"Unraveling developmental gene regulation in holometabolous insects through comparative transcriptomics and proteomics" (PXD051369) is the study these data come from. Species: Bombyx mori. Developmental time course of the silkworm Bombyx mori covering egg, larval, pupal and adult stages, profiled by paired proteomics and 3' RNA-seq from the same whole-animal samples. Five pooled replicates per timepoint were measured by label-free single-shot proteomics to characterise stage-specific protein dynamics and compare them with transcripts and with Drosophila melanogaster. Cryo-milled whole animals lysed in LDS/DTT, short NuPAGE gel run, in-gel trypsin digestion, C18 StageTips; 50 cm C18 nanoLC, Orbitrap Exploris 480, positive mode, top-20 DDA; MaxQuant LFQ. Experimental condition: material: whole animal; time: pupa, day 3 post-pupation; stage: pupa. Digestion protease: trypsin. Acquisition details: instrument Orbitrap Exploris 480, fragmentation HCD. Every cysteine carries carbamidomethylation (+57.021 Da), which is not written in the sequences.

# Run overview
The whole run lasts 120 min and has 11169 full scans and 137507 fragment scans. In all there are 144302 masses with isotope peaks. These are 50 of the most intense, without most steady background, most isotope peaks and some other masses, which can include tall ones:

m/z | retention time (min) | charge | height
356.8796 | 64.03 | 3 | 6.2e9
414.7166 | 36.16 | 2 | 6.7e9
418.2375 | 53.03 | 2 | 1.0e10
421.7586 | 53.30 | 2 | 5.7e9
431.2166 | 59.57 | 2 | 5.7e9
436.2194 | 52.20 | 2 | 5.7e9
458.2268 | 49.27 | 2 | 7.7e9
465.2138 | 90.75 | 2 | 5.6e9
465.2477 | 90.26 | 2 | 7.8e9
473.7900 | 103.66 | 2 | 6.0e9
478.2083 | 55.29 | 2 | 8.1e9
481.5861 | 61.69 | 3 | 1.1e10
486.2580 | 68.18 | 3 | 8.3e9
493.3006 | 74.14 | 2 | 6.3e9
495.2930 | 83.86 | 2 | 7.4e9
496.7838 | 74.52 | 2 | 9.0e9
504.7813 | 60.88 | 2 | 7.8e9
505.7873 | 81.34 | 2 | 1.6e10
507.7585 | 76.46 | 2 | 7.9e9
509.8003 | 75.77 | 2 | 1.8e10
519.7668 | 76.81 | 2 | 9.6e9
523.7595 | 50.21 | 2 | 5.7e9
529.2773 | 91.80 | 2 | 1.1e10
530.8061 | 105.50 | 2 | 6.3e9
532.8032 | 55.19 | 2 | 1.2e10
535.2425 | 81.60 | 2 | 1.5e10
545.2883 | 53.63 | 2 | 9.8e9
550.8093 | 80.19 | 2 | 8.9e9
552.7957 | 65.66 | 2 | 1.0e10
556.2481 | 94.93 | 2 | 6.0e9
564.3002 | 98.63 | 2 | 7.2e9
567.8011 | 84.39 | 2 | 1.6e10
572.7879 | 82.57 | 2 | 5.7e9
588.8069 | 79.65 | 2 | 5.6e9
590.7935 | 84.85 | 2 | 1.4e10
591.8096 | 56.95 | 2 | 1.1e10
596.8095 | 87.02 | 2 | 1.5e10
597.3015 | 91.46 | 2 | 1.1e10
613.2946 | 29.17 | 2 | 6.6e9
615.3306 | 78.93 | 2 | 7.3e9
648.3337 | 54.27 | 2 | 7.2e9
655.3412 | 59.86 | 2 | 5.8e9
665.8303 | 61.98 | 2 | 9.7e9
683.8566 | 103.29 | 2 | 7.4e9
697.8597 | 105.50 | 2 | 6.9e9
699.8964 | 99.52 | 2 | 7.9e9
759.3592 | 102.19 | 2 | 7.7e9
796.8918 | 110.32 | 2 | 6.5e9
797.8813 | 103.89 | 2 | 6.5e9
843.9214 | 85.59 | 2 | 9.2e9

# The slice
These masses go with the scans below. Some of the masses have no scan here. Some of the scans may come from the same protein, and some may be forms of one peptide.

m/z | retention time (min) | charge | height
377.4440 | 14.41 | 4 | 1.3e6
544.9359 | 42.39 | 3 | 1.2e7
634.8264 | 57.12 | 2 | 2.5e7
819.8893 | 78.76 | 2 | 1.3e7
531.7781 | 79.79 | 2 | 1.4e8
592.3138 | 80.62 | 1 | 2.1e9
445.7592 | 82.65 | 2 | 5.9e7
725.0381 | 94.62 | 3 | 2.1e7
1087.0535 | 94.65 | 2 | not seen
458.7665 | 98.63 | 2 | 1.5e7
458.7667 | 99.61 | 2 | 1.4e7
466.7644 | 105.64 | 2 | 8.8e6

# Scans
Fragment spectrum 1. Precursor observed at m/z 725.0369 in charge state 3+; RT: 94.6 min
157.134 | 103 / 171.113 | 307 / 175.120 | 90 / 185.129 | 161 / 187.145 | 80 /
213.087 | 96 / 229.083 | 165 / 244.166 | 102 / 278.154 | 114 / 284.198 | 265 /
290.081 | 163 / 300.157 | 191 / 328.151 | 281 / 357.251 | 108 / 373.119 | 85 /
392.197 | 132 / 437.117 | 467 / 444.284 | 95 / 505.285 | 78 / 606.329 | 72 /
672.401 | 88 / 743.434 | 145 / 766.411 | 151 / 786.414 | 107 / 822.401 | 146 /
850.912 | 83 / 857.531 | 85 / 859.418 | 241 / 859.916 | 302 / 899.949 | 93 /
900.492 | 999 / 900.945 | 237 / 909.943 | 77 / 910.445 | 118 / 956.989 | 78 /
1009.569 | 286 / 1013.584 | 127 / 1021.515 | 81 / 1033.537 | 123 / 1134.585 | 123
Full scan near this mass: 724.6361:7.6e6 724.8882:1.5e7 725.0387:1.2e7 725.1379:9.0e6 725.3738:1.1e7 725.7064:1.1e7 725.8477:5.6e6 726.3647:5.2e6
Top hit: GILATPDFSHTGELQTLNMK - 0.99
Peaks accounted for:
157.134 | 103 none / 171.113 | 307 b2 / 175.120 | 90 none / 185.129 | 161 none / 187.145 | 80 none /
213.087 | 96 none / 229.083 | 165 none / 244.166 | 102 none / 278.154 | 114 y2 / 284.198 | 265 b3 /
290.081 | 163 none / 300.157 | 191 int GEL / 328.151 | 281 none / 357.251 | 108 none / 373.119 | 85 none /
392.197 | 132 y3 / 437.117 | 467 none / 444.284 | 95 none / 505.285 | 78 y4 / 606.329 | 72 y5 /
672.401 | 88 none / 743.434 | 145 none / 766.411 | 151 none / 786.414 | 107 none / 822.401 | 146 none /
850.912 | 83 none / 857.531 | 85 none / 859.418 | 241 y15++ / 859.916 | 302 y15++ 13C / 899.949 | 93 none /
900.492 | 999 none / 900.945 | 237 none / 909.943 | 77 y16++ / 910.445 | 118 y16++ 13C / 956.989 | 78 none /
1009.569 | 286 none / 1013.584 | 127 none / 1021.515 | 81 b10-H2O / 1033.537 | 123 y9 / 1134.585 | 123 y10
Looks chimeric with: RTQLTGEVVYNDHEVGLQIALDSPIK/4 at m/z 724.64, with 357.251: y3; 444.284: y4; 743.434: y7; 786.414: b7

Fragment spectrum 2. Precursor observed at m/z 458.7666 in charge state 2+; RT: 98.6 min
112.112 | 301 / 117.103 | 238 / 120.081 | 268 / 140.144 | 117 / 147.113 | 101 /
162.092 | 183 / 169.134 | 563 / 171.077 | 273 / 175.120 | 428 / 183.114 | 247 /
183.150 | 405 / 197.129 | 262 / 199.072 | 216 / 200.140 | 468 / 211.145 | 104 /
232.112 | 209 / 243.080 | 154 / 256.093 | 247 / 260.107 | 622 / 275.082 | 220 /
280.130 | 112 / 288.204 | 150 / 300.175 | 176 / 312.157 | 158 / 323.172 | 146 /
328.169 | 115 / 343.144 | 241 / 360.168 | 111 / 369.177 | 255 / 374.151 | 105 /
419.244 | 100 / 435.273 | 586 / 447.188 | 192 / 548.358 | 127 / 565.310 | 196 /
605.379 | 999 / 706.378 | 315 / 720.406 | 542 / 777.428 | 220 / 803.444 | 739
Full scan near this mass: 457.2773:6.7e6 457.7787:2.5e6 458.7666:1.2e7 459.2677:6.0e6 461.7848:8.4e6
Top hit: [Delta:H(2)C(2)]-LGDGLFLR - 0.85
Peaks accounted for:
112.112 | 301 a1 / 117.103 | 238 none / 120.081 | 268 F immonium / 140.144 | 117 none / 147.113 | 101 none /
162.092 | 183 none / 169.134 | 563 a2 / 171.077 | 273 none / 175.120 | 428 y1 / 183.114 | 247 none /
183.150 | 405 none / 197.129 | 262 b2 / 199.072 | 216 none / 200.140 | 468 none / 211.145 | 104 none /
232.112 | 209 none / 243.080 | 154 none / 256.093 | 247 none / 260.107 | 622 none / 275.082 | 220 none /
280.130 | 112 none / 288.204 | 150 y2 / 300.175 | 176 none / 312.157 | 158 b3 / 323.172 | 146 none /
328.169 | 115 none / 343.144 | 241 none / 360.168 | 111 none / 369.177 | 255 b4 / 374.151 | 105 none /
419.244 | 100 none / 435.273 | 586 y3 / 447.188 | 192 none / 548.358 | 127 y4 / 565.310 | 196 none /
605.379 | 999 y5 / 706.378 | 315 none / 720.406 | 542 y6 / 777.428 | 220 y7 / 803.444 | 739 none

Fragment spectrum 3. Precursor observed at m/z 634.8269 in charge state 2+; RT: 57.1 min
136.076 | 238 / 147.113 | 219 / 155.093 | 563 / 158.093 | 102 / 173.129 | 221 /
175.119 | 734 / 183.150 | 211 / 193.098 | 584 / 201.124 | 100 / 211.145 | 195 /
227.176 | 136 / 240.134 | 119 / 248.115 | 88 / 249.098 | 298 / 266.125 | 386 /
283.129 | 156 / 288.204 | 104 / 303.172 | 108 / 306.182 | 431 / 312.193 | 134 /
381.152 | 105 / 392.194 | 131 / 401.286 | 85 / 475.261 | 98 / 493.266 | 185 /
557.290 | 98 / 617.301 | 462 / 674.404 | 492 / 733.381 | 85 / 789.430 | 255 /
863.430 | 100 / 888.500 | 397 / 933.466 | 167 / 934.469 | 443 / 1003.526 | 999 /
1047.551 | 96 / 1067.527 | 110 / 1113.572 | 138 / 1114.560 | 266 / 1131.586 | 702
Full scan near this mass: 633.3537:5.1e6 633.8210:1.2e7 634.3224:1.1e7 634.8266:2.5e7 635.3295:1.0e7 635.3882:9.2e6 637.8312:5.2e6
Top hit: HQDVDCIIIR - 0.99
Peaks accounted for:
136.076 | 238 none / 147.113 | 219 none / 155.093 | 563 none / 158.093 | 102 y1-NH3 / 173.129 | 221 none /
175.119 | 734 y1 / 183.150 | 211 none / 193.098 | 584 none / 201.124 | 100 none / 211.145 | 195 none /
227.176 | 136 int II / 240.134 | 119 none / 248.115 | 88 b2-H2O / 249.098 | 298 b2-NH3 / 266.125 | 386 b2 /
283.129 | 156 none / 288.204 | 104 y2 / 303.172 | 108 none / 306.182 | 431 none / 312.193 | 134 none /
381.152 | 105 b3 / 392.194 | 131 none / 401.286 | 85 y3 / 475.261 | 98 none / 493.266 | 185 y8-H2O++ /
557.290 | 98 y9-H2O++ / 617.301 | 462 none / 674.404 | 492 y5 / 733.381 | 85 none / 789.430 | 255 y6 /
863.430 | 100 none / 888.500 | 397 y7 / 933.466 | 167 none / 934.469 | 443 none / 1003.526 | 999 y8 /
1047.551 | 96 none / 1067.527 | 110 none / 1113.572 | 138 y9-H2O / 1114.560 | 266 y9-NH3 / 1131.586 | 702 y9

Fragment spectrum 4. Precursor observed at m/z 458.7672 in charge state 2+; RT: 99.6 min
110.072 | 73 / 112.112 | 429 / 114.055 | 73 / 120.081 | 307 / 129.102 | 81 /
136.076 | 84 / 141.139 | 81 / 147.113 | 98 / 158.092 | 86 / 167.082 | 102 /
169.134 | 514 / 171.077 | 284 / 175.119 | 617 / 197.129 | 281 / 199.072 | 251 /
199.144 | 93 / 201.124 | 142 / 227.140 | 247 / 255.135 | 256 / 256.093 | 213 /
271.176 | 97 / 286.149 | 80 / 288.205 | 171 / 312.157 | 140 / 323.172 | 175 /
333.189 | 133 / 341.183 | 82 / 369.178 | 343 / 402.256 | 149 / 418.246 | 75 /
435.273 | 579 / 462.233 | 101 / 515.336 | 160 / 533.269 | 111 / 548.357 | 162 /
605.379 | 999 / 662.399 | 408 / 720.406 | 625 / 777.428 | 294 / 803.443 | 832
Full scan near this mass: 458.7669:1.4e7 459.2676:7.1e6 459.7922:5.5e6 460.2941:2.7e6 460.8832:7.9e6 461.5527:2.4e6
Same precursor as scan 2. Recurring here: that scan's b4, y1, y2, y3, y4, y5, y6 and y7.
Top hit: [Delta:H(2)C(2)]-LGDGLFLR - 0.90
Peaks accounted for:
110.072 | 73 none / 112.112 | 429 a1 / 114.055 | 73 none / 120.081 | 307 F immonium / 129.102 | 81 none /
136.076 | 84 none / 141.139 | 81 none / 147.113 | 98 none / 158.092 | 86 y1-NH3 / 167.082 | 102 none /
169.134 | 514 a2 / 171.077 | 284 none / 175.119 | 617 y1 / 197.129 | 281 b2 / 199.072 | 251 none /
199.144 | 93 none / 201.124 | 142 none / 227.140 | 247 none / 255.135 | 256 none / 256.093 | 213 none /
271.176 | 97 y2-NH3 / 286.149 | 80 none / 288.205 | 171 y2 / 312.157 | 140 b3 / 323.172 | 175 none /
333.189 | 133 none / 341.183 | 82 a4 / 369.178 | 343 b4 / 402.256 | 149 none / 418.246 | 75 y3-NH3 /
435.273 | 579 y3 / 462.233 | 101 none / 515.336 | 160 none / 533.269 | 111 none / 548.357 | 162 y4 /
605.379 | 999 y5 / 662.399 | 408 none / 720.406 | 625 y6 / 777.428 | 294 y7 / 803.443 | 832 none

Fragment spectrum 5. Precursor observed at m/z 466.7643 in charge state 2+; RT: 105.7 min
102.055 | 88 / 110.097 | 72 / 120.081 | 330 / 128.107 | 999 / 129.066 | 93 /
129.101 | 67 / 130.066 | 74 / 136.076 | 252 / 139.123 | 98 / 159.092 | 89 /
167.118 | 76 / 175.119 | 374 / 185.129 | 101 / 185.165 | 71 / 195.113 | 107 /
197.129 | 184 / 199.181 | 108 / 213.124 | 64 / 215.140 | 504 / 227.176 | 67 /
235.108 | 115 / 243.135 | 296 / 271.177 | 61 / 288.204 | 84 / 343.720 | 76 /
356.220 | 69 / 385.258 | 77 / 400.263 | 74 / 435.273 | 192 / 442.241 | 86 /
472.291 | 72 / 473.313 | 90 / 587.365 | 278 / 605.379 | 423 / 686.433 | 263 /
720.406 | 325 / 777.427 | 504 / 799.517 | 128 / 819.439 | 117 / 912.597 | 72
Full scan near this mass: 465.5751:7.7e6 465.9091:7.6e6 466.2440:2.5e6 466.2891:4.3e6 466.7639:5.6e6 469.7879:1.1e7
Against scan 4, the neutral mass is about 15.99 Da heavier. Shared peaks include that scan's y1, y2, y3, y5, y6 and y7. Moved by the same mass: that scan's b2 to 213.124.
Top hit: [Acetyl]-LGDGLFLR - 0.85
Peaks accounted for:
102.055 | 88 none / 110.097 | 72 none / 120.081 | 330 F immonium / 128.107 | 999 a1 / 129.066 | 93 none /
129.101 | 67 none / 130.066 | 74 none / 136.076 | 252 none / 139.123 | 98 none / 159.092 | 89 none /
167.118 | 76 none / 175.119 | 374 y1 / 185.129 | 101 a2 / 185.165 | 71 none / 195.113 | 107 b2-H2O /
197.129 | 184 none / 199.181 | 108 none / 213.124 | 64 b2 / 215.140 | 504 none / 227.176 | 67 none /
235.108 | 115 none / 243.135 | 296 none / 271.177 | 61 y2-NH3 / 288.204 | 84 y2 / 343.720 | 76 none /
356.220 | 69 none / 385.258 | 77 none / 400.263 | 74 none / 435.273 | 192 y3 / 442.241 | 86 none /
472.291 | 72 none / 473.313 | 90 none / 587.365 | 278 none / 605.379 | 423 y5 / 686.433 | 263 none /
720.406 | 325 y6 / 777.427 | 504 y7 / 799.517 | 128 none / 819.439 | 117 none / 912.597 | 72 none

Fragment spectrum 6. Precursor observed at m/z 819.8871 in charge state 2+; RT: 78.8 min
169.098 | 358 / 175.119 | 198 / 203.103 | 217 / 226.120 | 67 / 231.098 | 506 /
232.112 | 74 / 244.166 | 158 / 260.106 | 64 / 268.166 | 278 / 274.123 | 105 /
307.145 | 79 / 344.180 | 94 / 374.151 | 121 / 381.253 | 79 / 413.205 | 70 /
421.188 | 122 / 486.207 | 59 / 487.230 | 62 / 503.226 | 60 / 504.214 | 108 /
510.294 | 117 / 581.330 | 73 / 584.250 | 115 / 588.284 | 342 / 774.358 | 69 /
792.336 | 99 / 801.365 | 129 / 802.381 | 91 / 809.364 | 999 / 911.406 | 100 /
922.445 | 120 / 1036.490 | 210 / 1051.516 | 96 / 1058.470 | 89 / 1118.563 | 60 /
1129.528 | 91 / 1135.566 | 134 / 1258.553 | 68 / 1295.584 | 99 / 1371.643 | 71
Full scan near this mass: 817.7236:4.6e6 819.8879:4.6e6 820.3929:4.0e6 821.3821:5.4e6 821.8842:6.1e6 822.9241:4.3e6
Top hit: TEICVNLPGAYNCK - 0.99
Peaks accounted for:
169.098 | 358 none / 175.119 | 198 none / 203.103 | 217 a2 / 226.120 | 67 int PGA / 231.098 | 506 b2 /
232.112 | 74 int CV-CO / 244.166 | 158 none / 260.106 | 64 int CV / 268.166 | 278 int LPG / 274.123 | 105 int IC /
307.145 | 79 y2 / 344.180 | 94 b3 / 374.151 | 121 int CVN / 381.253 | 79 none / 413.205 | 70 none /
421.188 | 122 y3 / 486.207 | 59 b4-H2O / 487.230 | 62 none / 503.226 | 60 int PGAYN / 504.214 | 108 b4 /
510.294 | 117 none / 581.330 | 73 none / 584.250 | 115 y4 / 588.284 | 342 none / 774.358 | 69 none /
792.336 | 99 y7-NH3 / 801.365 | 129 none / 802.381 | 91 none / 809.364 | 999 y7 / 911.406 | 100 none /
922.445 | 120 y8 / 1036.490 | 210 y9 / 1051.516 | 96 none / 1058.470 | 89 none / 1118.563 | 60 none /
1129.528 | 91 none / 1135.566 | 134 y10 / 1258.553 | 68 none / 1295.584 | 99 y11 / 1371.643 | 71 none

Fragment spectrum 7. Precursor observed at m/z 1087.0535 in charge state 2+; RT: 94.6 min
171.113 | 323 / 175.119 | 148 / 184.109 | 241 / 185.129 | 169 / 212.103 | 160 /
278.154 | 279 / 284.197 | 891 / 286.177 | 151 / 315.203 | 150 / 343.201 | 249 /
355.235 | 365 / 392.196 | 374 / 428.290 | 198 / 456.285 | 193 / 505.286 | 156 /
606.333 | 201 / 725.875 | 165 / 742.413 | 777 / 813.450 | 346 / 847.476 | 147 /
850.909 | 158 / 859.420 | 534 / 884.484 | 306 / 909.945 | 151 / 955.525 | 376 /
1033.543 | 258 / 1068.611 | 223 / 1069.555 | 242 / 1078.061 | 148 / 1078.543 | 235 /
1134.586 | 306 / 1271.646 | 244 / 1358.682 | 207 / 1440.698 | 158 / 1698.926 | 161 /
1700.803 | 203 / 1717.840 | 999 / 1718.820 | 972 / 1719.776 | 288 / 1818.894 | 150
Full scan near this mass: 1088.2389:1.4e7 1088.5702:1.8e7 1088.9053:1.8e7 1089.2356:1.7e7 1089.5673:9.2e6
Same neutral mass as scan 1, in a different charge state and at about the same time. The peaks in common include scan 1's y2, y3, y4, y5, y9, y10, y15++ and y16++.
Top hit: GILATPDFSHTGELQTLNMK - 0.99
Peaks accounted for:
171.113 | 323 b2 / 175.119 | 148 none / 184.109 | 241 none / 185.129 | 169 int LA / 212.103 | 160 none /
278.154 | 279 y2 / 284.197 | 891 b3 / 286.177 | 151 int LAT / 315.203 | 150 none / 343.201 | 249 int LQT /
355.235 | 365 b4 / 392.196 | 374 y3 / 428.290 | 198 a5 / 456.285 | 193 b5 / 505.286 | 156 y4 /
606.333 | 201 y5 / 725.875 | 165 none / 742.413 | 777 none / 813.450 | 346 none / 847.476 | 147 y7 /
850.909 | 158 y15-NH3++ / 859.420 | 534 y15++ / 884.484 | 306 none / 909.945 | 151 y16++ / 955.525 | 376 none /
1033.543 | 258 y9 / 1068.611 | 223 none / 1069.555 | 242 none / 1078.061 | 148 precursor-H2O++ / 1078.543 | 235 precursor-NH3++ /
1134.586 | 306 y10 / 1271.646 | 244 y11 / 1358.682 | 207 y12 / 1440.698 | 158 none / 1698.926 | 161 none /
1700.803 | 203 y15-NH3 / 1717.840 | 999 y15 / 1718.820 | 972 none / 1719.776 | 288 none / 1818.894 | 150 y16

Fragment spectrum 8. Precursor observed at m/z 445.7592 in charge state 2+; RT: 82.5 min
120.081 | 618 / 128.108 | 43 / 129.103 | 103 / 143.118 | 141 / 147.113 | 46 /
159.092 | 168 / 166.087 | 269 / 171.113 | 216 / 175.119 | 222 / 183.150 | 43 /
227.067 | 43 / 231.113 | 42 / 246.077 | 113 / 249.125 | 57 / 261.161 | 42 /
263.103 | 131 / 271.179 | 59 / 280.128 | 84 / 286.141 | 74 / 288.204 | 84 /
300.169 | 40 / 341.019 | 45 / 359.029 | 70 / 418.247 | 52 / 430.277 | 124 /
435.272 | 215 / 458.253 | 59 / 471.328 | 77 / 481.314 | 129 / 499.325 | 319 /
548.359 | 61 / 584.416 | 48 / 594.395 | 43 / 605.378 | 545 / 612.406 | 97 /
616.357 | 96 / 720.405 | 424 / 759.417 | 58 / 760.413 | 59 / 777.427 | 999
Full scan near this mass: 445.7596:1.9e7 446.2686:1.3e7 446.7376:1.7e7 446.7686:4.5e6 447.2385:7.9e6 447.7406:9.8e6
Compared with scan 2, the neutral mass is about 26.01 Da lighter. Shared peaks include scan 2's y1, y2, y3, y4, y5, y6 and y7. Shifted by that mass: that scan's b2 to 171.113, b3 to 286.141.
Top hit: LGDGLFLR - 0.99
Peaks accounted for:
120.081 | 618 F immonium / 128.108 | 43 none / 129.103 | 103 none / 143.118 | 141 a2 / 147.113 | 46 none /
159.092 | 168 none / 166.087 | 269 none / 171.113 | 216 b2 / 175.119 | 222 y1 / 183.150 | 43 none /
227.067 | 43 none / 231.113 | 42 none / 246.077 | 113 none / 249.125 | 57 none / 261.161 | 42 int LF /
263.103 | 131 none / 271.179 | 59 y2-NH3 / 280.128 | 84 none / 286.141 | 74 b3 / 288.204 | 84 y2 /
300.169 | 40 none / 341.019 | 45 none / 359.029 | 70 none / 418.247 | 52 y3-NH3 / 430.277 | 124 none /
435.272 | 215 y3 / 458.253 | 59 none / 471.328 | 77 none / 481.314 | 129 none / 499.325 | 319 none /
548.359 | 61 y4 / 584.416 | 48 none / 594.395 | 43 none / 605.378 | 545 y5 / 612.406 | 97 none /
616.357 | 96 none / 720.405 | 424 y6 / 759.417 | 58 y7-H2O / 760.413 | 59 none / 777.427 | 999 y7

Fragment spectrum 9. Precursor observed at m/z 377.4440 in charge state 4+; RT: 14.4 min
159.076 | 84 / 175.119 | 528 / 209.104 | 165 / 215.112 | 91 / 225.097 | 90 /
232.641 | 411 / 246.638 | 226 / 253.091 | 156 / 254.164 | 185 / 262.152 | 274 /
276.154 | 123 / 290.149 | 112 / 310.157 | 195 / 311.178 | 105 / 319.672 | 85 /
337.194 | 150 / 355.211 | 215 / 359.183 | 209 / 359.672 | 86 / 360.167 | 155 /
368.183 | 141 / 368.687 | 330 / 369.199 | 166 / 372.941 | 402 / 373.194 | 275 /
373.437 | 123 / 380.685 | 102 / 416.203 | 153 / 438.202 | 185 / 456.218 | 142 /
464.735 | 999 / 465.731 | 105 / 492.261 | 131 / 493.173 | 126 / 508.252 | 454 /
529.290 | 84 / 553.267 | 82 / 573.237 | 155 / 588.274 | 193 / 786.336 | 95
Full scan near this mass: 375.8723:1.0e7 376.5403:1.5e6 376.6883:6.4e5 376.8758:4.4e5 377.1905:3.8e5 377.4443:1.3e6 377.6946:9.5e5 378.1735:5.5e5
Top hit: RPTHSPSRPDNSR - 0.99
Peaks accounted for:
159.076 | 84 none / 175.119 | 528 y1 / 209.104 | 165 none / 215.112 | 91 none / 225.097 | 90 int HS /
232.641 | 411 none / 246.638 | 226 b4++ / 253.091 | 156 none / 254.164 | 185 b2 / 262.152 | 274 y2 /
276.154 | 123 none / 290.149 | 112 b5++ / 310.157 | 195 y8+++ / 311.178 | 105 none / 319.672 | 85 none /
337.194 | 150 b3-H2O / 355.211 | 215 b3 / 359.183 | 209 none / 359.672 | 86 none / 360.167 | 155 none /
368.183 | 141 none / 368.687 | 330 none / 369.199 | 166 none / 372.941 | 402 precursor-H2O++++ / 373.194 | 275 precursor-NH3++++ /
373.437 | 123 none / 380.685 | 102 none / 416.203 | 153 y7++ / 438.202 | 185 none / 456.218 | 142 y8-NH3++ /
464.735 | 999 y8++ / 465.731 | 105 none / 492.261 | 131 b4 / 493.173 | 126 none / 508.252 | 454 y9++ /
529.290 | 84 none / 553.267 | 82 none / 573.237 | 155 none / 588.274 | 193 y5 / 786.336 | 95 none

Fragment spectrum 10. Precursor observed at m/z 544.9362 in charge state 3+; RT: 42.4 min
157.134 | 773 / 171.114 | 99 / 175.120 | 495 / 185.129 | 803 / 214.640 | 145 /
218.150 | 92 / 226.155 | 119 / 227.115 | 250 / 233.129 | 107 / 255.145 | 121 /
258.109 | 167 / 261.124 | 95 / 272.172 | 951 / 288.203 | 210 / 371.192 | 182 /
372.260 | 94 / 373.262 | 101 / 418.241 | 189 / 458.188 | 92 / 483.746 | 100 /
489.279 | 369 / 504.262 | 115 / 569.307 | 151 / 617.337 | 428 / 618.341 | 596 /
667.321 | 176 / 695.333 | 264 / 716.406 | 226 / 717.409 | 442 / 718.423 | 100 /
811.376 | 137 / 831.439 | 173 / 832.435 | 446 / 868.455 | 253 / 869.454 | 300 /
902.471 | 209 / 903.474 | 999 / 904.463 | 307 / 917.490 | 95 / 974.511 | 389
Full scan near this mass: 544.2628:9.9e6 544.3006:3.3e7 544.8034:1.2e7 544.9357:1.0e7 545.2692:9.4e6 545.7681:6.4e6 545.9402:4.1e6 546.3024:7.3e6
Top hit: SRPYYPYYDRPR - 0.99
Peaks accounted for:
157.134 | 773 none / 171.114 | 99 none / 175.120 | 495 y1 / 185.129 | 803 none / 214.640 | 145 y3++ /
218.150 | 92 none / 226.155 | 119 none / 227.115 | 250 b2-NH3 / 233.129 | 107 none / 255.145 | 121 y2-NH3 /
258.109 | 167 none / 261.124 | 95 none / 272.172 | 951 y2 / 288.203 | 210 none / 371.192 | 182 none /
372.260 | 94 none / 373.262 | 101 none / 418.241 | 189 none / 458.188 | 92 none / 483.746 | 100 y7++ /
489.279 | 369 none / 504.262 | 115 b4 / 569.307 | 151 none / 617.337 | 428 none / 618.341 | 596 none /
667.321 | 176 b5 / 695.333 | 264 y10++ / 716.406 | 226 none / 717.409 | 442 none / 718.423 | 100 none /
811.376 | 137 none / 831.439 | 173 none / 832.435 | 446 none / 868.455 | 253 none / 869.454 | 300 none /
902.471 | 209 none / 903.474 | 999 none / 904.463 | 307 none / 917.490 | 95 none / 974.511 | 389 none
Looks chimeric with: LAADVQAAATR/2 at m/z 543.80, with 185.129: b2; 371.192: b4; 418.241: y4; 489.279: y5; 617.337: y6; 716.406: y7; 831.439: y8; 902.471: y9

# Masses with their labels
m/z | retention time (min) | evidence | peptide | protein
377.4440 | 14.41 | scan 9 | RPTHSPSRPDNSR | EGF-like domain-containing protein (A0A8R2R6G7)
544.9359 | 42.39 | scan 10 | SRPYYPYYDRPR | EGF-like domain-containing protein (A0A8R2R6G7)
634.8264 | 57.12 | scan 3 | HQDVDCIIIR | Isocitrate dehydrogenase [NAD] subunit, mitochondrial (A0A8R2R606)
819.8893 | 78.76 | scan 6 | TEICVNLPGAYNCK | EGF-like domain-containing protein (A0A8R2R6G7)
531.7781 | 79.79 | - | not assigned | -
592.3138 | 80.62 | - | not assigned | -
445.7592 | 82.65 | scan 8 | LGDGLFLR | Isocitrate dehydrogenase [NAD] subunit, mitochondrial (A0A8R2R606)
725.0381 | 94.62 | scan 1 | GILATPDFSHTGELQTLNMK | Isocitrate dehydrogenase [NAD] subunit, mitochondrial (A0A8R2R606)
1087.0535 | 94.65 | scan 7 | GILATPDFSHTGELQTLNMK | Isocitrate dehydrogenase [NAD] subunit, mitochondrial (A0A8R2R606)
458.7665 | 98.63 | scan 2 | [Delta:H(2)C(2)]-LGDGLFLR | Isocitrate dehydrogenase [NAD] subunit, mitochondrial (A0A8R2R606)
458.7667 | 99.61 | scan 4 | [Delta:H(2)C(2)]-LGDGLFLR | Isocitrate dehydrogenase [NAD] subunit, mitochondrial (A0A8R2R606)
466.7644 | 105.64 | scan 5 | [Acetyl]-LGDGLFLR | Isocitrate dehydrogenase [NAD] subunit, mitochondrial (A0A8R2R606)

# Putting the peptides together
- Scans 1, 2, 3, 4, 5, 7 and 8: 3 peptides of Isocitrate dehydrogenase [NAD] subunit, mitochondrial (A0A8R2R606). These scans cover residues 115-134, 158-167 and 227-234 of its 384 residues.
- Scans 6, 9 and 10: 3 peptides of EGF-like domain-containing protein (A0A8R2R6G7). These scans cover residues 403-416, 607-618 and 691-703 of its 1359 residues.